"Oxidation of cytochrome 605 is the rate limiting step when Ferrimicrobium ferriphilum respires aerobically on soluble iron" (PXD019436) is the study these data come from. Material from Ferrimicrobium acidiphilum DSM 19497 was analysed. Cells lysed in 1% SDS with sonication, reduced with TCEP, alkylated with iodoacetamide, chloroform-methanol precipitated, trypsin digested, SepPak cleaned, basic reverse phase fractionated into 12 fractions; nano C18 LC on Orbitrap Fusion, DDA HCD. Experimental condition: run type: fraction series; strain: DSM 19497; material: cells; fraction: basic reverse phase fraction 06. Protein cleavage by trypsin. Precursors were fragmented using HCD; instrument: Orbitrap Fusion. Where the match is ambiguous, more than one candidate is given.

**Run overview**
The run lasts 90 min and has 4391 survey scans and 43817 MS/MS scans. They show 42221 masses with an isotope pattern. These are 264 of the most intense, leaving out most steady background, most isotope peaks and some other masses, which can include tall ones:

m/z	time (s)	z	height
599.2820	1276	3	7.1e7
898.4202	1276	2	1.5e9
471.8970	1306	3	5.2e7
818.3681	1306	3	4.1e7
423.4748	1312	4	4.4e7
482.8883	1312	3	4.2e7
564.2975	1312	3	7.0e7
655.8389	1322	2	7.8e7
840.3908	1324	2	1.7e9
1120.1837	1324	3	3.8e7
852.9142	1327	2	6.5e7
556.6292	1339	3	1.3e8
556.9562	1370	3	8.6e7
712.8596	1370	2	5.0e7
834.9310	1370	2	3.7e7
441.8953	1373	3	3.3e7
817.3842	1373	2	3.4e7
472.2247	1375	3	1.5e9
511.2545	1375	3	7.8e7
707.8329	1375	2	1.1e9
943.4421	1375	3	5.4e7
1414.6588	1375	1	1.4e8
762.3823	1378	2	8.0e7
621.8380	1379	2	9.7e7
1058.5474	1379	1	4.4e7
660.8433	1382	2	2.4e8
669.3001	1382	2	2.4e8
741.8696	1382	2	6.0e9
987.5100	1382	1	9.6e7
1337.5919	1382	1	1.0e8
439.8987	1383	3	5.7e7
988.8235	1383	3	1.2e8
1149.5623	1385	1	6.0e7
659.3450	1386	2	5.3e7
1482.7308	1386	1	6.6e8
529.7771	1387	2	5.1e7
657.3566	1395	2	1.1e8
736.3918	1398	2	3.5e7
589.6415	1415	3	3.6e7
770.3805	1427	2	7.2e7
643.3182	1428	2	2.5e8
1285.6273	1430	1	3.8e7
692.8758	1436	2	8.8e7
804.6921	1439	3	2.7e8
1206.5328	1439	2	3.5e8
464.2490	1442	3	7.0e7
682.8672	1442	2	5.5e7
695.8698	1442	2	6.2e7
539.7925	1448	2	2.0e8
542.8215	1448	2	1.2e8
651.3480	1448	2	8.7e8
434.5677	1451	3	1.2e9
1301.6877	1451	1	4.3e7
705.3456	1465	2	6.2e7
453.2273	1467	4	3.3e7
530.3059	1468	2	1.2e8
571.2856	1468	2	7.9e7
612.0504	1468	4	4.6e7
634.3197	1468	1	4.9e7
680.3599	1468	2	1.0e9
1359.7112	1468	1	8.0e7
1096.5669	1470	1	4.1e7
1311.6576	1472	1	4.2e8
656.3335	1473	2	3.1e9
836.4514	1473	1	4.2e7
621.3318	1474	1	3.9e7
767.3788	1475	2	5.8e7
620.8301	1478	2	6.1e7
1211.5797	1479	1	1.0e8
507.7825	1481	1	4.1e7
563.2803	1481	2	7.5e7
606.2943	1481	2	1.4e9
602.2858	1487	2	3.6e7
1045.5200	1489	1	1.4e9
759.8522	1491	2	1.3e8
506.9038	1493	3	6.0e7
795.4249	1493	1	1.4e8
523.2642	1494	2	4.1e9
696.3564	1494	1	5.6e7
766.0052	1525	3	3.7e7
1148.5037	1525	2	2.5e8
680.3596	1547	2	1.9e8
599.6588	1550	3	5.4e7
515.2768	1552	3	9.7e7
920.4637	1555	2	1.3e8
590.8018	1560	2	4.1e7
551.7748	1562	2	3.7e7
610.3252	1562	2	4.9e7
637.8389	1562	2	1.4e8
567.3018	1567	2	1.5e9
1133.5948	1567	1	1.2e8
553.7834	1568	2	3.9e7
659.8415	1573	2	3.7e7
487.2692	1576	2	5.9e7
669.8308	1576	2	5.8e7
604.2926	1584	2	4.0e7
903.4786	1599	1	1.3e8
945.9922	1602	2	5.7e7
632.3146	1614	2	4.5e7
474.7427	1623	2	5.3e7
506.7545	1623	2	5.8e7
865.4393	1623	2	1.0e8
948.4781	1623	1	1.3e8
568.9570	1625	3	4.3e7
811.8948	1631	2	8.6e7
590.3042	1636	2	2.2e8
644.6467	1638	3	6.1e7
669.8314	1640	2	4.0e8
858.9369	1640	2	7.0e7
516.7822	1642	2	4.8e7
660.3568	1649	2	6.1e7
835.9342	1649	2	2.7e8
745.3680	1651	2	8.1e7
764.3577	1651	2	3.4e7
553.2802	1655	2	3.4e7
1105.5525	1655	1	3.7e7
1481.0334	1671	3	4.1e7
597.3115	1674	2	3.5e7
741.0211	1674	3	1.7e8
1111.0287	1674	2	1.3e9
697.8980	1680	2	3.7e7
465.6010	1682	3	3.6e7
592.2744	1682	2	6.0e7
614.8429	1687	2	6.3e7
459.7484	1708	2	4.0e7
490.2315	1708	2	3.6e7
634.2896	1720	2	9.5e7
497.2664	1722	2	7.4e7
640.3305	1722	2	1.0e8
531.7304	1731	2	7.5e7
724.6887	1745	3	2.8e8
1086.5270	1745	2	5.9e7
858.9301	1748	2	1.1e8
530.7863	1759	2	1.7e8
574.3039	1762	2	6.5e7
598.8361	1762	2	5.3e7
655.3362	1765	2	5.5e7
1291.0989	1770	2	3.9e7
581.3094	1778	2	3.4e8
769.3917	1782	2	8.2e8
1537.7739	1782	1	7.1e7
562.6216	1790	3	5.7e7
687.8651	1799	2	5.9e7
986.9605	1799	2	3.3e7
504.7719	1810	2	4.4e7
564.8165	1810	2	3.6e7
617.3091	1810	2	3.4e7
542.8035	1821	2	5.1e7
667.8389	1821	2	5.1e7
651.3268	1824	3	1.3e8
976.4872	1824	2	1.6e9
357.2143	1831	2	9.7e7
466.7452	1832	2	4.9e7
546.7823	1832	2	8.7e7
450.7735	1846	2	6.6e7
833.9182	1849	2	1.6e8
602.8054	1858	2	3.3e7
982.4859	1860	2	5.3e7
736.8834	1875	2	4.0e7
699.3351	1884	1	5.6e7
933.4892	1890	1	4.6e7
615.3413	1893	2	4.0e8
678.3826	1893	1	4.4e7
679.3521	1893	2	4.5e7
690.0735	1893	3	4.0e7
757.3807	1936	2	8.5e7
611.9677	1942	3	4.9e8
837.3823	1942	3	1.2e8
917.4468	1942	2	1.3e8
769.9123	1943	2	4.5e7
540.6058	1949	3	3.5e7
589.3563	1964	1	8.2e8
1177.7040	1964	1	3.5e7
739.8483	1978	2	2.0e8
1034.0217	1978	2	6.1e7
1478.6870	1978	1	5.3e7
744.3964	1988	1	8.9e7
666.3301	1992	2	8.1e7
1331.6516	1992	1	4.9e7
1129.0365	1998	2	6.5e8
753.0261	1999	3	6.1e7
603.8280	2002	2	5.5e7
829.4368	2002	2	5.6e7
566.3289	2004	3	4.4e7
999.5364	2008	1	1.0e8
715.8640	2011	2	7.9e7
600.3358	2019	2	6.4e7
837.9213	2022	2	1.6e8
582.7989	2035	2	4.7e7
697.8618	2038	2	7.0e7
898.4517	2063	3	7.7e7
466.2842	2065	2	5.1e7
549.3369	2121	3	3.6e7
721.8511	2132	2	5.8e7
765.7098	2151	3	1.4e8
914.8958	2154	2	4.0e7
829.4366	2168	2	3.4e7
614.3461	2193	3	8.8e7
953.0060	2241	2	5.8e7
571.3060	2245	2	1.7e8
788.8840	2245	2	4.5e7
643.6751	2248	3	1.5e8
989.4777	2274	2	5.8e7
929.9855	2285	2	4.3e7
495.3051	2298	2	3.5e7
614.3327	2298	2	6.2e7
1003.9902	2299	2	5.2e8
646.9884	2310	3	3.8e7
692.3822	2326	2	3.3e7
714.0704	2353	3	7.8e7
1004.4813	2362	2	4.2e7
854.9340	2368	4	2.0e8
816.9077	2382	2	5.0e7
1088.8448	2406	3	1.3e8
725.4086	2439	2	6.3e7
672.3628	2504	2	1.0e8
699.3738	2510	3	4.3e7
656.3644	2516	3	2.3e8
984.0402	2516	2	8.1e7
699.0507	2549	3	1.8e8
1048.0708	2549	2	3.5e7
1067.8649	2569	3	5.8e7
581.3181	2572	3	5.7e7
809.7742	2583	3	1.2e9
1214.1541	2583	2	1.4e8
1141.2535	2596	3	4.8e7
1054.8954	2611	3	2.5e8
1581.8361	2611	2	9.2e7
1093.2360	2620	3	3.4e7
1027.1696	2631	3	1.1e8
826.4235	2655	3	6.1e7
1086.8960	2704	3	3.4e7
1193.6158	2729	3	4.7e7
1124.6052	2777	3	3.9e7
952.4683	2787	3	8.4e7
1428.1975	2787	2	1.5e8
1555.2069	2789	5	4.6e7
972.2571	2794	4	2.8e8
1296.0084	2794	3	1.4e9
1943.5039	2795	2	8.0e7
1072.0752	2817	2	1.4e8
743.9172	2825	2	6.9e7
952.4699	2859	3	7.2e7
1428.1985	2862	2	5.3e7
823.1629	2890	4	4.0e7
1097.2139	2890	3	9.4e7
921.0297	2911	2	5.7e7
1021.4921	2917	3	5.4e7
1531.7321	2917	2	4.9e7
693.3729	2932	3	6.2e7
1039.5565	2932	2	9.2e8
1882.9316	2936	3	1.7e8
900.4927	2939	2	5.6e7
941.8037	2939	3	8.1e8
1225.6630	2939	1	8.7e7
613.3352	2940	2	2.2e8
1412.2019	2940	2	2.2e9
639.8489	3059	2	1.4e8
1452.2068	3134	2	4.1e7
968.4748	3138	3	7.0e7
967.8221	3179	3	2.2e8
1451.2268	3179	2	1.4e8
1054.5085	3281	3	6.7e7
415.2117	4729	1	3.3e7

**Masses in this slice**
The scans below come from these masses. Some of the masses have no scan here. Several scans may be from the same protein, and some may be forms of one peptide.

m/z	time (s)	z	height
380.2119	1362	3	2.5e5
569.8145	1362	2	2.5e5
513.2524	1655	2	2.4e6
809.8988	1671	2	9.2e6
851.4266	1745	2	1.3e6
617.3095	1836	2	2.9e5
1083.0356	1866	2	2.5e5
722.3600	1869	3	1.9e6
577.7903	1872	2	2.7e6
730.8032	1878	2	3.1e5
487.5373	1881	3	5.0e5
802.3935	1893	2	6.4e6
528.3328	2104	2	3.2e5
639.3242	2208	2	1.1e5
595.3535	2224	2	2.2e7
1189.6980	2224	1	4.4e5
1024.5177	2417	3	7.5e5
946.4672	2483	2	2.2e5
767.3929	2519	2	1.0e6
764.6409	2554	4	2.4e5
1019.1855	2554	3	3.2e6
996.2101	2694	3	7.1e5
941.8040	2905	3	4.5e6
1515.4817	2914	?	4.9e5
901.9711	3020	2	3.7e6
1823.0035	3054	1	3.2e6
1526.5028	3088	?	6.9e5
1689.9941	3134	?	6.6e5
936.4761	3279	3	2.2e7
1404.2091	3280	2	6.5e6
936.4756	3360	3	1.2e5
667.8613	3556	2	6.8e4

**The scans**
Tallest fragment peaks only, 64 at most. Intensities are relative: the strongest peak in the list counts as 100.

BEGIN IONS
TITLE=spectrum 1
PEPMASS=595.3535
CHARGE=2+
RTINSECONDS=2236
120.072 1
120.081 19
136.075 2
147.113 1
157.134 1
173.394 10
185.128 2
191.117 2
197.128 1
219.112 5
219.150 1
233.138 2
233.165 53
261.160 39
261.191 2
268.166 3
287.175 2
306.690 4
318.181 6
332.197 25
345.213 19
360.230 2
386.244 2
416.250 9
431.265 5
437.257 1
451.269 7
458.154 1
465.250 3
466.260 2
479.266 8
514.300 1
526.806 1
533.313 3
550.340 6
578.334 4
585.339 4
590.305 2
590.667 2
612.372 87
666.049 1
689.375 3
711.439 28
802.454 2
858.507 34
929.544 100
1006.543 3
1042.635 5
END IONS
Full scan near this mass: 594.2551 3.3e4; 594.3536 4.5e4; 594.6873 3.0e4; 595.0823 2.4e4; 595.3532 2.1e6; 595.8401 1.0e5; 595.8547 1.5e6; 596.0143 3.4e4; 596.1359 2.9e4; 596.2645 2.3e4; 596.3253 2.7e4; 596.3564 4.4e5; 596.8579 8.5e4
Proposed peptide: FLAFVPVAPTK
Match confidence: 0.99
Protein: L-2,4-diaminobutyrate decarboxylase (ddc, A0A0D8FQK6)
Peak assignments: 147.113 is y1 +K, 345.213 is y3 +PT, 416.250 is y4 +A, 612.372 is y6 +PV, 306.690 is y6 2+, 711.439 is y7 +V, 858.507 is y8 +F, 929.544 is y9 +A, 1042.635 is y10 +L, 261.160 is b2 +FL, 332.197 is b3 +A, 479.266 is b4 +F, 578.334 is b5 +V, 233.165 is a2, 451.269 is a4, 550.340 is a5, 157.134 is int(LA-CO), 185.128 is int(LA), 191.117 is int(AF-CO), 197.128 is int(VP), 219.112 is int(AF), 268.166 is int(PVA), 318.181 is int(AFV), 431.265 is int(LAFV), 120.081 is immonium F

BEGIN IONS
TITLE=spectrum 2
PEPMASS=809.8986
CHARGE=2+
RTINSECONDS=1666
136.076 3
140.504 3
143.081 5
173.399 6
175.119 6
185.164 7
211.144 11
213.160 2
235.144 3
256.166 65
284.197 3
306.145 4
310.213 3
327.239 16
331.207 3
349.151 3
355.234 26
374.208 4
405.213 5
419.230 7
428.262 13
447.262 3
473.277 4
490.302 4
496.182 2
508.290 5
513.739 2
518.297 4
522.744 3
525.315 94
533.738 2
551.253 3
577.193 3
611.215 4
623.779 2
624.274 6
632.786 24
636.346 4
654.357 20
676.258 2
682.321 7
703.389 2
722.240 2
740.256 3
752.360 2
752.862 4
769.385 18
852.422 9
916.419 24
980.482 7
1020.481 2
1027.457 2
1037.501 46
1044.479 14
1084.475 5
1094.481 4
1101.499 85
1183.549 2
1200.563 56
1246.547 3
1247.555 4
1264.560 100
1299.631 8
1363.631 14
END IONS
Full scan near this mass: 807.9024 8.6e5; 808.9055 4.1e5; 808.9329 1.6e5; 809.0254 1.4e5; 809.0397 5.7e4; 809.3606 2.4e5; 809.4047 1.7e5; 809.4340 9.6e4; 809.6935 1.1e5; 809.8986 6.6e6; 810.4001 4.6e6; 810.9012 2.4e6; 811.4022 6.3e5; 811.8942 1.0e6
Proposed peptide: AALVYGQM[+15.9949]DEPPGVR
Match confidence: 0.99
Protein: ATP synthase subunit beta (atpD1, A0A0D8FYN2)
Peak assignments: 175.119 is y1 +R, 331.207 is y3 +GV, 428.262 is y4 +P, 525.315 is y5 +P, 654.357 is y6 +E, 769.385 is y7 +D, 916.419 is y8 +M[+15.9949], 1044.479 is y9 +Q, 522.744 is y9 2+, 1101.499 is y10 +G, 551.253 is y10 2+, 1264.560 is y11 +Y, 632.786 is y11 2+, 1363.631 is y12 +V, 682.321 is y12 2+, 143.081 is b2 +AA, 256.166 is b3 +L, 355.234 is b4 +V, 518.297 is b5 +Y, 1094.481 is b10, 508.290 is y5-NH3, 636.346 is y6-H2O, 752.360 is y7-NH3, 852.422 is y8-CH4SO, 980.482 is y9-CH4SO, 1027.457 is y9-NH3, 513.739 is y9-H2O 2+, 1037.501 is y10-CH4SO, 1084.475 is y10-NH3, 1200.563 is y11-CH4SO, 1246.547 is y11-H2O, 623.779 is y11-H2O 2+, 624.274 is y11-NH3 2+, 1299.631 is y12-CH4SO, 327.239 is a4, 490.302 is a5, 185.164 is int(LV-CO), 213.160 is int(LV), 284.197 is int(ALV), 349.151 is int(YGQ), 447.262 is int(ALVY), 136.076 is immonium Y, 1247.555 is y11-H2O M+1

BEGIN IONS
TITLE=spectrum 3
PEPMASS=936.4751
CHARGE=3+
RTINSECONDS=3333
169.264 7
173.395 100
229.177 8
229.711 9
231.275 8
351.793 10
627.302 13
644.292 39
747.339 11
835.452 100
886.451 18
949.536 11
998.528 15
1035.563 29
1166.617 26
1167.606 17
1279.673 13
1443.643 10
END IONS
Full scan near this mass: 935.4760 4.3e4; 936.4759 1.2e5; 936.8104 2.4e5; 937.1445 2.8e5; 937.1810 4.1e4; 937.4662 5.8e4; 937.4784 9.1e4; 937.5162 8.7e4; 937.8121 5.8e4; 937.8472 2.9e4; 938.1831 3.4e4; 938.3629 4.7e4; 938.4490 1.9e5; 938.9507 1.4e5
Proposed peptide: VDTEAQPELAQAFQIMSIPTLMAFR
Match confidence: 0.60
Protein: Thioredoxin (trxC, A0A0D8FYM1), if the peptide is right
Peak assignments: 835.452 is y7, 1035.563 is y9 +SI, 1166.617 is y10 +M, 1279.673 is y11 +I, 644.292 is b6

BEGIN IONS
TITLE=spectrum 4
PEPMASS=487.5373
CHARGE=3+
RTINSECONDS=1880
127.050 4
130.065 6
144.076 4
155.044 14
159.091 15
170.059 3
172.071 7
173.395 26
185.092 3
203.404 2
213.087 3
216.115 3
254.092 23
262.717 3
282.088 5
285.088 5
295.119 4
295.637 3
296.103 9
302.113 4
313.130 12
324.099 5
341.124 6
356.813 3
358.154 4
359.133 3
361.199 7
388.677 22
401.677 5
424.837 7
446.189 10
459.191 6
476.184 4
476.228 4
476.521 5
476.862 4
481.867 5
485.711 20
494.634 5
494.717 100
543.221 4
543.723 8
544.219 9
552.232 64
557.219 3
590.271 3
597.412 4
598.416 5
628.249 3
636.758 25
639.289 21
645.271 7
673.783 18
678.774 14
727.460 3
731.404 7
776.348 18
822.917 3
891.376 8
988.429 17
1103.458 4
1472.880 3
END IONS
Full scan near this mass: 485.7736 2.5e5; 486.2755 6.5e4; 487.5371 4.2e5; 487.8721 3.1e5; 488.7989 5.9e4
Proposed peptide: NGWDPDHYDRW
Match confidence: 0.99
Protein: L-2,4-diaminobutyrate decarboxylase (ddc, A0A0D8FQK6)
Peak assignments: 361.199 is y2 +RW, 476.228 is y3 +D, 639.289 is y4 +Y, 776.348 is y5 +H, 388.677 is y5 2+, 891.376 is y6 +D, 446.189 is y6 2+, 988.429 is y7 +P, 494.717 is y7 2+, 1103.458 is y8 +D, 552.232 is y8 2+, 645.271 is y9 2+ +W, 673.783 is y10 2+ +G, 172.071 is b2 +NG, 358.154 is b3 +W, 485.711 is y7-H2O 2+, 543.221 is y8-H2O 2+, 543.723 is y8-NH3 2+, 636.758 is y9-NH3 2+, 155.044 is b2-NH3, 341.124 is b3-NH3, 144.076 is a2, 481.867 is prec-NH3 3+, 185.092 is int(DP-CO), 213.087 is int(DP), 302.113 is int(WD), 359.133 is int(GWD), 159.091 is immonium W, 544.219 is y8-NH3 2+ M+1

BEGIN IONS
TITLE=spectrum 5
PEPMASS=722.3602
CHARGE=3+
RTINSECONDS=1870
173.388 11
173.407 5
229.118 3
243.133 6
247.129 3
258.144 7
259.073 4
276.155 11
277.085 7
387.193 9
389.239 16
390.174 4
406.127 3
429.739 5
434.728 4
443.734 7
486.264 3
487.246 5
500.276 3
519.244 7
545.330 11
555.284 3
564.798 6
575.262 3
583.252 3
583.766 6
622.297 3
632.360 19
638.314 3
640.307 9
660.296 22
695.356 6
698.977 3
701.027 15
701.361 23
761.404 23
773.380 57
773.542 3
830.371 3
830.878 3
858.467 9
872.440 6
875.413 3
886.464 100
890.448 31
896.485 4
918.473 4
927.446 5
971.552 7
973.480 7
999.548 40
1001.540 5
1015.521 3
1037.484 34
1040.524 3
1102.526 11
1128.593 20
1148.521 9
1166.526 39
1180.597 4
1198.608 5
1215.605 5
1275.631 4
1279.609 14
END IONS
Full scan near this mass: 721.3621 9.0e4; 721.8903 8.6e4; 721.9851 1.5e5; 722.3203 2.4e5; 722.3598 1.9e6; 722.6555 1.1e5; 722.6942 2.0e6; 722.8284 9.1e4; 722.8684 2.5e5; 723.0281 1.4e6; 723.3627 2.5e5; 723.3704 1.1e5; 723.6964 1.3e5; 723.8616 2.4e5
Proposed peptide: TREGTDLLLEM[+15.9949]EESGVIEK
Match confidence: 0.99
Protein: ATP synthase subunit beta (atpD1, A0A0D8FYN2)
Peak assignments: 276.155 is y2 +EK, 389.239 is y3 +I, 545.330 is y5 +GV, 632.360 is y6 +S, 761.404 is y7 +E, 890.448 is y8 +E, 1037.484 is y9 +M[+15.9949], 519.244 is y9 2+, 1166.526 is y10 +E, 583.766 is y10 2+, 1279.609 is y11 +L, 640.307 is y11 2+, 660.296 is b6, 773.380 is b7 +L, 886.464 is b8 +L, 443.734 is b8 2+, 999.548 is b9 +L, 500.276 is b9 2+, 1128.593 is b10 +E, 564.798 is b10 2+, 1275.631 is b11 +M[+15.9949], 638.314 is b11 2+, 258.144 is y2-H2O, 872.440 is y8-H2O, 973.480 is y9-CH4SO, 487.246 is y9-CH4SO 2+, 1102.526 is y10-CH4SO, 1148.521 is y10-H2O, 1215.605 is y11-CH4SO, 434.728 is b8-H2O 2+, 830.878 is b15-NH3 2+, 858.467 is a8, 971.552 is a9, 701.027 is prec-CH4SO 3+, 229.118 is int(DL), 243.133 is int(LE), 259.073 is int(EM[+15.9949]-H2O), 277.085 is int(EM[+15.9949]), 406.127 is int(EM[+15.9949]E), 701.361 is prec-CH4SO 3+ M+1

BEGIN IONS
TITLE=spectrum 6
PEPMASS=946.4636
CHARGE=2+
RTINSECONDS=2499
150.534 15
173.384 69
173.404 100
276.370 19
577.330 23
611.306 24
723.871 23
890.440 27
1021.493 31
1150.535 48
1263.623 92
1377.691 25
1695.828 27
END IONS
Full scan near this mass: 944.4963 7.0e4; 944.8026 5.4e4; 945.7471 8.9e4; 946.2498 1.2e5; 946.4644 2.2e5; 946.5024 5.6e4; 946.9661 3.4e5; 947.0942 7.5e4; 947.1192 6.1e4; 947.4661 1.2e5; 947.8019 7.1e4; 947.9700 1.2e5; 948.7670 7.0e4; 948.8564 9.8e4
Proposed peptide: EGTDLLLEMEESGVIEK
Match confidence: 0.90
Protein: ATP synthase subunit beta (atpD1, A0A0D8FYN2)
Peak assignments: 890.440 is y8, 1021.493 is y9 +M, 1150.535 is y10 +E, 1263.623 is y11 +L, 611.306 is b6-H2O

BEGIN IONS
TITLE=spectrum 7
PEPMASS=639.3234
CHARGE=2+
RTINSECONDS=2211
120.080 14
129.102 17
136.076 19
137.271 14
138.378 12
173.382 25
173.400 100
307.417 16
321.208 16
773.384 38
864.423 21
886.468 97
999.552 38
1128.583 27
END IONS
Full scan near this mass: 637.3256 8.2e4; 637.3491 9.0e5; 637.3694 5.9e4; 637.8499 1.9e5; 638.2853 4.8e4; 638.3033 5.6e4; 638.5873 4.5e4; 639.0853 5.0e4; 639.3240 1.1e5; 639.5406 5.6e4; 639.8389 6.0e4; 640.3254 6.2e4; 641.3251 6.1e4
Compared with scan 5, this peptide measures about 887.43 Da lighter. Recurring here: that scan's b7, b8, b9 and b10.
Proposed peptide: TREGTDLLLEM
Match confidence: 0.85
Protein: ATP synthase subunit beta (atpD1, A0A0D8FYN2)
Peak assignments: 773.384 is b7, 886.468 is b8 +L, 999.552 is b9 +L, 1128.583 is b10 +E

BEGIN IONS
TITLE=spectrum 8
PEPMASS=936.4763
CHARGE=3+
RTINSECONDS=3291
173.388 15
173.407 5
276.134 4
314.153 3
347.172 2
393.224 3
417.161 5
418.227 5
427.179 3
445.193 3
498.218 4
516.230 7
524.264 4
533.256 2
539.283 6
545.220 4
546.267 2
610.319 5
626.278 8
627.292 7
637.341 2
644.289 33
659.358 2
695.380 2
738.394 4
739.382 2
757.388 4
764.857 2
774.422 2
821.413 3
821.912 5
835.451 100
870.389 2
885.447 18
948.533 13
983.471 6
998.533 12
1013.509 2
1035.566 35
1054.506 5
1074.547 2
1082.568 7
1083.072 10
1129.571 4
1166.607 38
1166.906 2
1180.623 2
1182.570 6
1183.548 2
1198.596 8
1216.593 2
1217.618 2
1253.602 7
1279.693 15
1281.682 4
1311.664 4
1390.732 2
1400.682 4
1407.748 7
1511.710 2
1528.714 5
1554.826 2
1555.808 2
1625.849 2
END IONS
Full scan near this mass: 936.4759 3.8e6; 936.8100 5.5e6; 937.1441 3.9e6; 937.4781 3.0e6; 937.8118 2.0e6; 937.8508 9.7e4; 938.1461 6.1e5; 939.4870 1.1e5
Proposed peptide: VDTEAQPELAQAFQIMSIPTLMAFR
Match confidence: 0.99
Protein: Thioredoxin (trxC, A0A0D8FYM1)
Peak assignments: 393.224 is y3 +AFR, 524.264 is y4 +M, 637.341 is y5 +L, 738.394 is y6 +T, 835.451 is y7 +P, 418.227 is y7 2+, 948.533 is y8 +I, 1035.566 is y9 +S, 1166.607 is y10 +M, 1279.693 is y11 +I, 1407.748 is y12 +Q, 1554.826 is y13 +F, 1625.849 is y14 +A, 1082.568 is y19 2+, 445.193 is b4, 516.230 is b5 +A, 644.289 is b6 +Q, 870.389 is b8 +PE, 983.471 is b9 +L, 1054.506 is b10 +A, 1182.570 is b11 +Q, 1253.602 is b12 +A, 1400.682 is b13 +F, 1528.714 is b14 +Q, 1390.732 is y12-NH3, 695.380 is y12-H2O 2+, 427.179 is b4-H2O, 498.218 is b5-H2O, 626.278 is b6-H2O, 1511.710 is b14-NH3, 276.134 is int(FQ), 347.172 is int(QAF), 417.161 is int(DTEA), 539.283 is int(PELAQ), 610.319 is int(PELAQA), 1083.072 is y19 2+ M+1

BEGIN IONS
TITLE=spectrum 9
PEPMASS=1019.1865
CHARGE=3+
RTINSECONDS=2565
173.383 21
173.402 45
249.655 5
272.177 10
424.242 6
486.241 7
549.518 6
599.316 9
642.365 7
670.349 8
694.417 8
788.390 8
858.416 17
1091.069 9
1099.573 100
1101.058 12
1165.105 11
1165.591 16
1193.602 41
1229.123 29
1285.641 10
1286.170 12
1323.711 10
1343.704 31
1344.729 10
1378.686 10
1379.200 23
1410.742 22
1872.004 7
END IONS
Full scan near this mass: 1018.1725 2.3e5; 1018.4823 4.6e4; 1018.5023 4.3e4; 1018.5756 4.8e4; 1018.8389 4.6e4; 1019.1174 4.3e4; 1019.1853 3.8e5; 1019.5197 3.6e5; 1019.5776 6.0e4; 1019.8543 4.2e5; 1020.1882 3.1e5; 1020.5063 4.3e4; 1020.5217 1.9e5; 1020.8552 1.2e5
Proposed peptide: WLADLAGMPASAGGTFVSGGSLANLSGLHAAR
Match confidence: 0.90
Protein: L-2,4-diaminobutyrate decarboxylase (ddc, A0A0D8FQK6)
Peak assignments: 1323.711 is y14, 1410.742 is y15 +S, 1872.004 is y20, 1099.573 is y24 2+, 1165.105 is y25 2+ +M, 1193.602 is y26 2+ +G, 1229.123 is y27 2+ +A, 1285.641 is y28 2+ +L, 1378.686 is y30 2+ +AD, 486.241 is b4, 599.316 is b5 +L, 670.349 is b6 +A, 858.416 is b8 +GM, 1091.069 is y24-NH3 2+, 272.177 is a2

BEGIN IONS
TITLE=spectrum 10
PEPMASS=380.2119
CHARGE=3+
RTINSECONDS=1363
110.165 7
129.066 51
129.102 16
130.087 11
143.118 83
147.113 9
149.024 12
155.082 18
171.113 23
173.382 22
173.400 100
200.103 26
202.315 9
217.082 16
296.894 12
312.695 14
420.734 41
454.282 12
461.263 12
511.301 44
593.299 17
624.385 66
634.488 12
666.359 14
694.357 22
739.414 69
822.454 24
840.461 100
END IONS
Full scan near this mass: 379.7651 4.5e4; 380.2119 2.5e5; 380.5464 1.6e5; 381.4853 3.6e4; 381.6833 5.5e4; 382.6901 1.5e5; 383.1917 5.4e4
Proposed peptide: GAAVTDLGHGIK
Match confidence: 0.99
Protein: ATP synthase subunit beta (atpD1, A0A0D8FYN2)
Peak assignments: 147.113 is y1 +K, 454.282 is y4 +HGI, 511.301 is y5 +G, 624.385 is y6 +L, 312.695 is y6 2+, 739.414 is y7 +D, 840.461 is y8 +T, 420.734 is y8 2+, 129.066 is b2 +GA, 200.103 is b3 +A, 129.102 is y1-H2O, 130.087 is y1-NH3, 822.454 is y8-H2O, 461.263 is y9-H2O 2+, 143.118 is int(AV-CO), 171.113 is int(AV), 217.082 is int(TD)

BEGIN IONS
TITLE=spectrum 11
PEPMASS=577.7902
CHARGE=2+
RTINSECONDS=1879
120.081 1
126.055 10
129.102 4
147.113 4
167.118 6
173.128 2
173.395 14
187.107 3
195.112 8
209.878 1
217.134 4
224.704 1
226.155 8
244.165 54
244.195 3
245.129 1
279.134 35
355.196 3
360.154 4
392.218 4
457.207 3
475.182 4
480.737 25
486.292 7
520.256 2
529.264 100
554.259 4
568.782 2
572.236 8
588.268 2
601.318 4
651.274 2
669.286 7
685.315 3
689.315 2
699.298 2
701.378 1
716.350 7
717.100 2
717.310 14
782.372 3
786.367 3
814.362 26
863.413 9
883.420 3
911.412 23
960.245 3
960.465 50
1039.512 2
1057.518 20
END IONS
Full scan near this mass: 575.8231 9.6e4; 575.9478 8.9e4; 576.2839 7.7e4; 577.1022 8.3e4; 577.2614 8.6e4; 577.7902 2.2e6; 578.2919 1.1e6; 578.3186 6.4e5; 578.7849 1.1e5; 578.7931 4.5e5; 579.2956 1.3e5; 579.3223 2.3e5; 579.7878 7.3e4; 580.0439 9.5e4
Proposed peptide: PPPFDDLEPK
Match confidence: 0.99
Protein: ATP synthase subunit beta (atpD1, A0A0D8FYN2)
Peak assignments: 147.113 is y1 +K, 244.165 is y2 +P, 486.292 is y4 +LE, 601.318 is y5 +D, 716.350 is y6 +D, 863.413 is y7 +F, 960.465 is y8 +P, 480.737 is y8 2+, 1057.518 is y9 +P, 529.264 is y9 2+, 195.112 is b2 +PP, 554.259 is b5 +PFD, 669.286 is b6 +D, 782.372 is b7 +L, 911.412 is b8 +E, 129.102 is y1-H2O, 226.155 is y2-H2O, 355.196 is y3-H2O, 1039.512 is y9-H2O, 520.256 is y9-H2O 2+, 651.274 is b6-H2O, 167.118 is a2, 883.420 is a8, 568.782 is prec-H2O 2+, 217.134 is int(PF-CO), 245.129 is int(PF), 360.154 is int(PFD), 457.207 is int(PPFD), 475.182 is int(PFDD), 572.236 is int(PPFDD), 588.268 is int(PFDDL), 685.315 is int(PPFDDL), 717.310 is int(PFDDLE), 120.081 is immonium F

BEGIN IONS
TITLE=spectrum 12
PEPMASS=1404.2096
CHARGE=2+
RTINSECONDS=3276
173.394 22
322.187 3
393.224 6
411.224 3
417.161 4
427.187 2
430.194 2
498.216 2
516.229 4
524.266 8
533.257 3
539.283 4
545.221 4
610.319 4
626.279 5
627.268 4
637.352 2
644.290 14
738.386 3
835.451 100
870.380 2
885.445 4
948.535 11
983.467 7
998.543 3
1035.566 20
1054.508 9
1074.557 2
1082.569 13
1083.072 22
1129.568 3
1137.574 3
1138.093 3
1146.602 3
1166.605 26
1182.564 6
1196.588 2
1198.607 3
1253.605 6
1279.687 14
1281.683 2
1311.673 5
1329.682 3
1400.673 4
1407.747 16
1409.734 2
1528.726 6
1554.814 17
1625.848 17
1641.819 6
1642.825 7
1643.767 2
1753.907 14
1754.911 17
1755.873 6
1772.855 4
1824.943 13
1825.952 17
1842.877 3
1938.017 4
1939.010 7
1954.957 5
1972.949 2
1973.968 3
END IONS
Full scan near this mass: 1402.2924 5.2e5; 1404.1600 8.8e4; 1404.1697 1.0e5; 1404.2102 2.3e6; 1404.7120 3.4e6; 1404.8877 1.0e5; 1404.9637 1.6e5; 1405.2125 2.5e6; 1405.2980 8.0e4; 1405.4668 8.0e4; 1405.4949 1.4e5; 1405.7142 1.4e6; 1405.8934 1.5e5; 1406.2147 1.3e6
Same neutral mass as scan 8, in a different charge state and at about the same time. The peaks in common include scan 8's y8, y9, y10, y11, y12, y13, y14 and y19 2+.
Proposed peptide: VDTEAQPELAQAFQIMSIPTLMAFR
Match confidence: 0.99
Protein: Thioredoxin (trxC, A0A0D8FYM1)
Peak assignments: 322.187 is y2 +FR, 393.224 is y3 +A, 524.266 is y4 +M, 637.352 is y5 +L, 738.386 is y6 +T, 835.451 is y7 +P, 948.535 is y8 +I, 1035.566 is y9 +S, 1166.605 is y10 +M, 1279.687 is y11 +I, 1407.747 is y12 +Q, 1554.814 is y13 +F, 1625.848 is y14 +A, 1753.907 is y15 +Q, 1824.943 is y16 +A, 1938.017 is y17 +L, 1082.569 is y19 2+ +PE, 1146.602 is y20 2+ +Q, 516.229 is b5, 644.290 is b6 +Q, 870.380 is b8 +PE, 983.467 is b9 +L, 1054.508 is b10 +A, 1182.564 is b11 +Q, 1253.605 is b12 +A, 1400.673 is b13 +F, 1528.726 is b14 +Q, 1641.819 is b15 +I, 1772.855 is b16 +M, 1972.949 is b18 +SI, 1137.574 is y20-H2O 2+, 1138.093 is y20-NH3 2+, 427.187 is b4-H2O, 498.216 is b5-H2O, 626.279 is b6-H2O, 627.268 is b6-NH3, 1842.877 is b17-NH3, 1954.957 is b18-H2O, 411.224 is int(PELA), 417.161 is int(DTEA), 430.194 is int(TEAQ), 539.283 is int(PELAQ), 610.319 is int(PELAQA), 1083.072 is y19 2+ M+1, 1642.825 is b15 M+1, 1754.911 is y15 M+1, 1825.952 is y16 M+1, 1939.010 is y17 M+1, 1973.968 is b18 M+1

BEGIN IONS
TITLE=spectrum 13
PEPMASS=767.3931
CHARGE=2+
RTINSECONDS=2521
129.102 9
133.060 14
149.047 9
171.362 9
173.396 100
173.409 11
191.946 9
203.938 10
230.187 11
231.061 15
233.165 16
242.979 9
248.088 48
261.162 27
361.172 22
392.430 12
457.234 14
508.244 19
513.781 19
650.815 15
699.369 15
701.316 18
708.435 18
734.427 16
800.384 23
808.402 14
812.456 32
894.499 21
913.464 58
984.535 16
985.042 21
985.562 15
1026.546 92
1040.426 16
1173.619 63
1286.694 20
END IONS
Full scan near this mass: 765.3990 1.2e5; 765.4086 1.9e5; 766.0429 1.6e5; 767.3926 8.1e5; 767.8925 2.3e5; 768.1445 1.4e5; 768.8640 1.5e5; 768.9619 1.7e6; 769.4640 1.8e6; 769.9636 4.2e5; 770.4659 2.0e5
Proposed peptide: DVKDQDVLLFIDN
Match confidence: 0.99
Protein: ATP synthase subunit beta (atpD1, A0A0D8FYN2)
Peak assignments: 133.060 is y1 +N, 248.088 is y2 +D, 361.172 is y3 +I, 508.244 is y4 +F, 701.316 is b6, 800.384 is b7 +V, 913.464 is b8 +L, 457.234 is b8 2+, 1026.546 is b9 +L, 513.781 is b9 2+, 1173.619 is b10 +F, 1286.694 is b11 +I, 231.061 is y2-NH3, 233.165 is int(LF-CO), 261.162 is int(LF)

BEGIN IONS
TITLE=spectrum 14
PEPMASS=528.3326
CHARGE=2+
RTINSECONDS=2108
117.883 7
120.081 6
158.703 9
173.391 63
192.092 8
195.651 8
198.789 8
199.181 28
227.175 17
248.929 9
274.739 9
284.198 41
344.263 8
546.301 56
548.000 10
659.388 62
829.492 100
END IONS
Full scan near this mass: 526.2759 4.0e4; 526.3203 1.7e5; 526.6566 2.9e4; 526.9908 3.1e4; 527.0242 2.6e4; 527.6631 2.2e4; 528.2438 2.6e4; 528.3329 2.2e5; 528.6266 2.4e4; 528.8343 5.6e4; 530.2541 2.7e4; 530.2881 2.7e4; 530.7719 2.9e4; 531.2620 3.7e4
Proposed peptide: LLGLLGSGAVR
Match confidence: 0.90
Protein: Putative nudix hydrolase NudL (nudL, A0A0D8FYR9)
Peak assignments: 546.301 is y6, 659.388 is y7 +L, 829.492 is y9 +GL, 227.175 is b2 +LL, 284.198 is b3 +G, 199.181 is a2

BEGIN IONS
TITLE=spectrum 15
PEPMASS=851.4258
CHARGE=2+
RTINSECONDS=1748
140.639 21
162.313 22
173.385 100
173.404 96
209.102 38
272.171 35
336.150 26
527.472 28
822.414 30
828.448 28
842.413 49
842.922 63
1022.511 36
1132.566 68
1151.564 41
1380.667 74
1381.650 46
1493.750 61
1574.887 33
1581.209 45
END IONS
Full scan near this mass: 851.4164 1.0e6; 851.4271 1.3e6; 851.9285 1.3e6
Proposed peptide: HALTQEAAYLDDINK
Match confidence: 0.90
Protein: L-2,4-diaminobutyrate decarboxylase (ddc, A0A0D8FQK6)
Peak assignments: 1022.511 is y9, 1151.564 is y10 +E, 1380.667 is y12 +TQ, 1493.750 is y13 +L, 209.102 is b2 +HA, 822.414 is b8, 842.413 is prec-H2O 2+, 842.922 is prec-NH3 2+

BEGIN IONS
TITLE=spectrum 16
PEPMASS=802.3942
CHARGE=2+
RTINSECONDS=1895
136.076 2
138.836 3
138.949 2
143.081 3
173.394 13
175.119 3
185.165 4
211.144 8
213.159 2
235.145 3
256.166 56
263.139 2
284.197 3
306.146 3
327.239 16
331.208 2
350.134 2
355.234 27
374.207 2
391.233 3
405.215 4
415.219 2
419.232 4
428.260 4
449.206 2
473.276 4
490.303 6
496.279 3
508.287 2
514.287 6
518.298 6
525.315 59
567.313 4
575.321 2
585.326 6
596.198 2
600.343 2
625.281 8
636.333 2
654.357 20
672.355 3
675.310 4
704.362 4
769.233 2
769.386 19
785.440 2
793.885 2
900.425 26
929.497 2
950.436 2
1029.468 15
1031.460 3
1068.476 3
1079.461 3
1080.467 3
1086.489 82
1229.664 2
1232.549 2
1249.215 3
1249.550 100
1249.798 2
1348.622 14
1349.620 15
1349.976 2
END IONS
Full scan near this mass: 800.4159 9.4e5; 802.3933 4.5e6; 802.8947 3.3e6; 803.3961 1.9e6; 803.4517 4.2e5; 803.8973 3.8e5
Relative to scan 2, this peptide measures about 15.01 Da lighter. Recurring here: that scan's b4, b5, y1, y3, y4, y5, y6 and y7. Shifted by that mass, divided by the ion's charge: that scan's y9 to 1029.468, y10 to 1086.489, y11 to 1249.550, y11 2+ to 625.281, y12 to 1348.622.
Proposed peptide: AALVYGQ[+0.9840]MDEPPGVR
Match confidence: 0.99
Protein: ATP synthase subunit beta (atpD1, A0A0D8FYN2)
Peak assignments: 175.119 is y1 +R, 331.208 is y3 +GV, 428.260 is y4 +P, 525.315 is y5 +P, 654.357 is y6 +E, 769.386 is y7 +D, 900.425 is y8 +M, 1029.468 is y9 +Q[+0.9840], 1086.489 is y10 +G, 1249.550 is y11 +Y, 625.281 is y11 2+, 1348.622 is y12 +V, 143.081 is b2 +AA, 256.166 is b3 +L, 355.234 is b4 +V, 518.298 is b5 +Y, 575.321 is b6 +G, 704.362 is b7 +Q[+0.9840], 950.436 is b9 +MD, 508.287 is y5-NH3, 1068.476 is y10-H2O, 327.239 is a4, 490.303 is a5, 793.885 is prec-NH3 2+, 185.165 is int(LV-CO), 213.159 is int(LV), 235.145 is int(VY-CO), 263.139 is int(VY), 284.197 is int(ALV), 350.134 is int(YGQ[+0.9840]), 449.206 is int(VYGQ[+0.9840]), 136.076 is immonium Y, 1349.620 is y12 M+1

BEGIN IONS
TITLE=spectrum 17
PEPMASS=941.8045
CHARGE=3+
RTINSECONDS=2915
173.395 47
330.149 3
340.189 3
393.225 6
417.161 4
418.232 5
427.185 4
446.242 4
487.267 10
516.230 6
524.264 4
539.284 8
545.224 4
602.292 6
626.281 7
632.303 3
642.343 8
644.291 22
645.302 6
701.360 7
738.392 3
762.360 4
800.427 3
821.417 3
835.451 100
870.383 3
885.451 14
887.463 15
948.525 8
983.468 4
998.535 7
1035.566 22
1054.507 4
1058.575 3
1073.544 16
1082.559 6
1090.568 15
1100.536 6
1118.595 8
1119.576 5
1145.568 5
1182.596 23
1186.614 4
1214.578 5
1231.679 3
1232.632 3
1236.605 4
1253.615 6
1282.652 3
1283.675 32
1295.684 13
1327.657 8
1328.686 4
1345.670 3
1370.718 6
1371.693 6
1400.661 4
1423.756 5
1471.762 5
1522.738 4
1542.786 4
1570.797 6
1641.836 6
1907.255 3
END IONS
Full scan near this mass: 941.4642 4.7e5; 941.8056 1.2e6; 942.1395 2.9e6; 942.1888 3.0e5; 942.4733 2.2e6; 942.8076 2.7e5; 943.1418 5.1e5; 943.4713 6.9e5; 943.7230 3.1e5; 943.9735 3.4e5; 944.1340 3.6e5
Compared with scan 8, the neutral mass is about 15.98 Da heavier. Recurring here: scan 8's b13, y3, y4, y6, y7, y7 2+, y8 and y9. Moved by the same mass, divided by the ion's charge: that scan's y10 to 1182.596, y11 to 1295.684, y12 to 1423.756, y13 to 1570.797, y19 2+ to 1090.568.
Proposed peptide: VDTEAQPELAQAFQIM[+15.9949]SIPTLMAFR
Match confidence: 0.99
Protein: Thioredoxin (trxC, A0A0D8FYM1)
Peak assignments: 393.225 is y3 +AFR, 524.264 is y4 +M, 738.392 is y6 +TL, 835.451 is y7 +P, 418.232 is y7 2+, 948.525 is y8 +I, 1035.566 is y9 +S, 1182.596 is y10 +M[+15.9949], 1295.684 is y11 +I, 1423.756 is y12 +Q, 1570.797 is y13 +F, 821.417 is y14 2+ +A, 885.451 is y15 2+ +Q, 1090.568 is y19 2+, 516.230 is b5, 644.291 is b6 +Q, 870.383 is b8 +PE, 983.468 is b9 +L, 1054.507 is b10 +A, 1253.615 is b12 +QA, 1400.661 is b13 +F, 1641.836 is b15 +QI, 1231.679 is y11-CH4SO, 1145.568 is y20-H2O 2+, 427.185 is b4-H2O, 626.281 is b6-H2O, 340.189 is int(PEL), 417.161 is int(DTEA), 539.284 is int(PELAQ)
Probable co-eluting peptide: FLNAQAGDLSTYATSPIWSVVDGPWK, 3+, precursor 941.80. Ions: 446.242 is b4, 487.267 is y4, 602.292 is y5, 701.360 is y6, 800.427 is y7, 887.463 is y8, 1073.544 is y9, 1283.675 is y11, 1370.718 is y12, 1471.762 is y13, 1542.786 is y14

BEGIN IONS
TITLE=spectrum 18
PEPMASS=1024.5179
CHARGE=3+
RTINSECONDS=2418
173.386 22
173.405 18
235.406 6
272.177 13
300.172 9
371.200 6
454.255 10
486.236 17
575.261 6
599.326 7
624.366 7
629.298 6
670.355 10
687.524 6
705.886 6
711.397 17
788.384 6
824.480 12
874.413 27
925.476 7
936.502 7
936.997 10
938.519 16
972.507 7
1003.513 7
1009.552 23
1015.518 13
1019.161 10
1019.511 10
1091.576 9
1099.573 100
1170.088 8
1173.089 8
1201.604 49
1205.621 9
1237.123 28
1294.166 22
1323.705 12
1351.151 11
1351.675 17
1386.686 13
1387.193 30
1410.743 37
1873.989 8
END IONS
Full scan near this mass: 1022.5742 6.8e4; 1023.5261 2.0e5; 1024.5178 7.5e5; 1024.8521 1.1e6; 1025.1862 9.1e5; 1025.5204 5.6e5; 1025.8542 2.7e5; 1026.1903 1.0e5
Relative to scan 9, this peptide measures about 15.99 Da heavier. The peaks in common include scan 9's b4, b5, b6, y14, y15 and y24 2+. Moved by the same mass, divided by the ion's charge: that scan's b8 to 874.413, y25 2+ to 1173.089, y26 2+ to 1201.604, y27 2+ to 1237.123, y30 2+ to 1386.686.
Proposed peptide: WLADLAGM[+15.9949]PASAGGTFVSGGSLANLSGLHAAR
Match confidence: 0.99
Protein: L-2,4-diaminobutyrate decarboxylase (ddc, A0A0D8FQK6)
Peak assignments: 454.255 is y4, 624.366 is y6 +GL, 711.397 is y7 +S, 824.480 is y8 +L, 938.519 is y9 +N, 1009.552 is y10 +A, 1323.705 is y14, 1410.743 is y15 +S, 705.886 is y15 2+, 936.502 is y20 2+, 1015.518 is y22 2+ +SA, 1099.573 is y24 2+ +PA, 1173.089 is y25 2+ +M[+15.9949], 1201.604 is y26 2+ +G, 1237.123 is y27 2+ +A, 1351.151 is y29 2+ +DL, 1386.686 is y30 2+ +A, 300.172 is b2 +WL, 486.236 is b4 +AD, 599.326 is b5 +L, 670.355 is b6 +A, 874.413 is b8 +GM[+15.9949], 1351.675 is b15-CH4SO, 272.177 is a2, 936.997 is y20 2+ M+1, 1387.193 is y30 2+ M+1

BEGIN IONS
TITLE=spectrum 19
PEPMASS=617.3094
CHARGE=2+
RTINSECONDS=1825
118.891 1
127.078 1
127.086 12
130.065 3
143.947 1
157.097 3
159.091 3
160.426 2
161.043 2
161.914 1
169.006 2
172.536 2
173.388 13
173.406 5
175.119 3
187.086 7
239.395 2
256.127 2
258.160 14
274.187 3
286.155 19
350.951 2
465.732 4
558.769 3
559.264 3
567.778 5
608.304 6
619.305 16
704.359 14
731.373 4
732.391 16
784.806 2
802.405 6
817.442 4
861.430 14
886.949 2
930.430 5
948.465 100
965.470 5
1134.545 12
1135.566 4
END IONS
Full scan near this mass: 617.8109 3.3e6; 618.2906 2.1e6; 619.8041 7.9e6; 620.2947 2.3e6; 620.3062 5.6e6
Proposed peptide: VWSELSEEVR
Match confidence: 0.99
Protein: L-2,4-diaminobutyrate decarboxylase (ddc, A0A0D8FQK6)
Peak assignments: 175.119 is y1 +R, 274.187 is y2 +V, 619.305 is y5 +SEE, 732.391 is y6 +L, 861.430 is y7 +E, 948.465 is y8 +S, 1134.545 is y9 +W, 567.778 is y9 2+, 286.155 is b2 +VW, 465.732 is y8-H2O 2+, 558.769 is y9-H2O 2+, 559.264 is y9-NH3 2+, 258.160 is a2, 608.304 is prec-H2O 2+, 159.091 is immonium W

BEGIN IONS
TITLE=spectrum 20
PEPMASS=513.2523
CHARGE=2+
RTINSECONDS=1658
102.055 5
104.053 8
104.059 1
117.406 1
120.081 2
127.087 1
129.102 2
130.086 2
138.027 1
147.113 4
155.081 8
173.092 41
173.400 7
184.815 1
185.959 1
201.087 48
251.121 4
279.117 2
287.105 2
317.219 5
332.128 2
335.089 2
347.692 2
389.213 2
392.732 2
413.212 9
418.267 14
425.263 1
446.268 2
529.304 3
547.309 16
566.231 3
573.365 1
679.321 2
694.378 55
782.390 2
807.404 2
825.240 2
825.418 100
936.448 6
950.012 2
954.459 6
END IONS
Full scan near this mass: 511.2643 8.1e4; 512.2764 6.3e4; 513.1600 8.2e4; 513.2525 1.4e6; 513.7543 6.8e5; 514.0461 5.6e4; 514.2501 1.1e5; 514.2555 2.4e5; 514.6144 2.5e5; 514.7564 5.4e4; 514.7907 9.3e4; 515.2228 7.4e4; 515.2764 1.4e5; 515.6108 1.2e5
Proposed peptide: AQ[+0.9840]MFETGIK
Match confidence: 0.99
Protein: ATP synthase subunit beta (atpD1, A0A0D8FYN2)
Peak assignments: 147.113 is y1 +K, 317.219 is y3 +GI, 418.267 is y4 +T, 547.309 is y5 +E, 694.378 is y6 +F, 347.692 is y6 2+, 825.418 is y7 +M, 413.212 is y7 2+, 954.459 is y8 +Q[+0.9840], 201.087 is b2 +AQ[+0.9840], 332.128 is b3 +M, 129.102 is y1-H2O, 130.086 is y1-NH3, 807.404 is y7-H2O, 936.448 is y8-H2O, 173.092 is a2, 251.121 is int(MF-CO), 279.117 is int(MF), 102.055 is immonium E, 104.053 is immonium M, 120.081 is immonium F

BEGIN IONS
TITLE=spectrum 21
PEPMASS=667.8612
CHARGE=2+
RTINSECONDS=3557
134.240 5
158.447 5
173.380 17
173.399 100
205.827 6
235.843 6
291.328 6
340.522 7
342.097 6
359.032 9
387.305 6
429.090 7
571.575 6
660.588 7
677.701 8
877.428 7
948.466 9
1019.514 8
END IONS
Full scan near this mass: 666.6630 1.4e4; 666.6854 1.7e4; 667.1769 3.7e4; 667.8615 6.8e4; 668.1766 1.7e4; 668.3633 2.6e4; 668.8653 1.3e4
Proposed peptide: WLFAPFDAAAIL
Match confidence: 0.65
Protein: L-2,4-diaminobutyrate decarboxylase (ddc, A0A0D8FQK6), if the peptide is right
Peak assignments: 877.428 is b7, 948.466 is b8 +A, 1019.514 is b9 +A

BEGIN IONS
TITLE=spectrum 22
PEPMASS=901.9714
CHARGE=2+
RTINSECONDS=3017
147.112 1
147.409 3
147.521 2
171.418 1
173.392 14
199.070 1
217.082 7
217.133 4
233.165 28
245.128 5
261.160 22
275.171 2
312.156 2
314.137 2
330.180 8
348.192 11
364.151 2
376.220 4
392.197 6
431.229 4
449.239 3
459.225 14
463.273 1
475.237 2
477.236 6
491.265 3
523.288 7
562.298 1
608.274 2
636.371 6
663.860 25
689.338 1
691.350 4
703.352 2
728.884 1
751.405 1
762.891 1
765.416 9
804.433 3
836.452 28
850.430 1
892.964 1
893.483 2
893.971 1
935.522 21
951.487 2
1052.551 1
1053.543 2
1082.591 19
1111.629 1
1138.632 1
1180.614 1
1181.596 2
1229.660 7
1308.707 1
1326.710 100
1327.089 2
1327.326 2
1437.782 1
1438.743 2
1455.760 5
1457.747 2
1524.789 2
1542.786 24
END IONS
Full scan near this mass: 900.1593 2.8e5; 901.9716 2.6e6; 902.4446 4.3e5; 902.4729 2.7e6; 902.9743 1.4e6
Proposed peptide: FLSQ[+0.9840]PFFVAEIFTGAK
Match confidence: 0.99
Protein: ATP synthase subunit beta (atpD1, A0A0D8FYN2)
Peak assignments: 147.112 is y1 +K, 275.171 is y3 +GA, 376.220 is y4 +T, 523.288 is y5 +F, 636.371 is y6 +I, 765.416 is y7 +E, 836.452 is y8 +A, 935.522 is y9 +V, 1082.591 is y10 +F, 1229.660 is y11 +F, 1326.710 is y12 +P, 663.860 is y12 2+, 1455.760 is y13 +Q[+0.9840], 1542.786 is y14 +S, 261.160 is b2 +FL, 348.192 is b3 +S, 477.236 is b4 +Q[+0.9840], 1308.707 is y12-H2O, 1524.789 is y14-H2O, 762.891 is y14-H2O 2+, 330.180 is b3-H2O, 459.225 is b4-H2O, 703.352 is b6-H2O, 233.165 is a2, 449.239 is a4, 892.964 is prec-H2O 2+, 199.070 is int(SQ[+0.9840]-H2O), 217.082 is int(SQ[+0.9840]), 217.133 is int(PF-CO), 245.128 is int(PF), 314.137 is int(SQ[+0.9840]P), 392.197 is int(PFF), 491.265 is int(PFFV), 691.350 is int(PFFVAE)

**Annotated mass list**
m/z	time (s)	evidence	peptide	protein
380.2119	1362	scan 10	GAAVTDLGHGIK	atpD1
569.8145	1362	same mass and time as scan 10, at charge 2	GAAVTDLGHGIK	atpD1
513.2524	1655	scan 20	AQ[+0.9840]MFETGIK	atpD1
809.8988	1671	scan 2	AALVYGQM[+15.9949]DEPPGVR	atpD1
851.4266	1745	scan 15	HALTQEAAYLDDINK	ddc
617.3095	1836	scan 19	VWSELSEEVR	ddc
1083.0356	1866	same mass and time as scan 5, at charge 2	TREGTDLLLEM[+15.9949]EESGVIEK	atpD1
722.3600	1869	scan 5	TREGTDLLLEM[+15.9949]EESGVIEK	atpD1
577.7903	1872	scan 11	PPPFDDLEPK	atpD1
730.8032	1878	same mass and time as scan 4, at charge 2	NGWDPDHYDRW	ddc
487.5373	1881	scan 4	NGWDPDHYDRW	ddc
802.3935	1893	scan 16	AALVYGQ[+0.9840]MDEPPGVR	atpD1
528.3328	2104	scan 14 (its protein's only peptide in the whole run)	LLGLLGSGAVR	nudL (rests on one peptide)
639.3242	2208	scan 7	TREGTDLLLEM	atpD1
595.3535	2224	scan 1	FLAFVPVAPTK	ddc
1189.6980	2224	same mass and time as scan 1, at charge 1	FLAFVPVAPTK	ddc
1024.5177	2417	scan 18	WLADLAGM[+15.9949]PASAGGTFVSGGSLANLSGLHAAR	ddc
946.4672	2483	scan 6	EGTDLLLEMEESGVIEK	atpD1
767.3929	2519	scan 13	DVKDQDVLLFIDN	atpD1
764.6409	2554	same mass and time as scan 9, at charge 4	WLADLAGMPASAGGTFVSGGSLANLSGLHAAR	ddc
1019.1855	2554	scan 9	WLADLAGMPASAGGTFVSGGSLANLSGLHAAR	ddc
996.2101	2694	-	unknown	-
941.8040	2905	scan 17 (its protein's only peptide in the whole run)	VDTEAQPELAQAFQIM[+15.9949]SIPTLMAFR	trxC (rests on one peptide)
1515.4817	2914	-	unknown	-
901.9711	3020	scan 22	FLSQ[+0.9840]PFFVAEIFTGAK	atpD1
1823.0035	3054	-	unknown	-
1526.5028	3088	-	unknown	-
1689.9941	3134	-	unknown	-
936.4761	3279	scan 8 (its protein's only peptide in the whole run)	VDTEAQPELAQAFQIMSIPTLMAFR	trxC (rests on one peptide)
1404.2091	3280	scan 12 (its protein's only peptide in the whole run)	VDTEAQPELAQAFQIMSIPTLMAFR	trxC (rests on one peptide)
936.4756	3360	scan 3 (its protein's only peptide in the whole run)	VDTEAQPELAQAFQIMSIPTLMAFR (uncertain)	trxC, if the peptide is right (rests on one peptide)
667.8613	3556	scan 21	WLFAPFDAAAIL (uncertain)	ddc, if the peptide is right

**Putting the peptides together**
- Scans 1, 4, 9, 15, 18 and 19: 5 peptides of L-2,4-diaminobutyrate decarboxylase (ddc, A0A0D8FQK6). These scans cover residues 77-87, 122-153, 210-219, 309-323 and 397-407 of its 458 residues. Scan 21 may belong here too.
- Scans 2, 5, 6, 7, 10, 11, 13, 16, 20 and 22: 9 peptides of ATP synthase subunit beta (atpD1, A0A0D8FYN2). These scans cover residues 85-96, 133-151, 203-236, 252-264 and 420-435 of its 482 residues.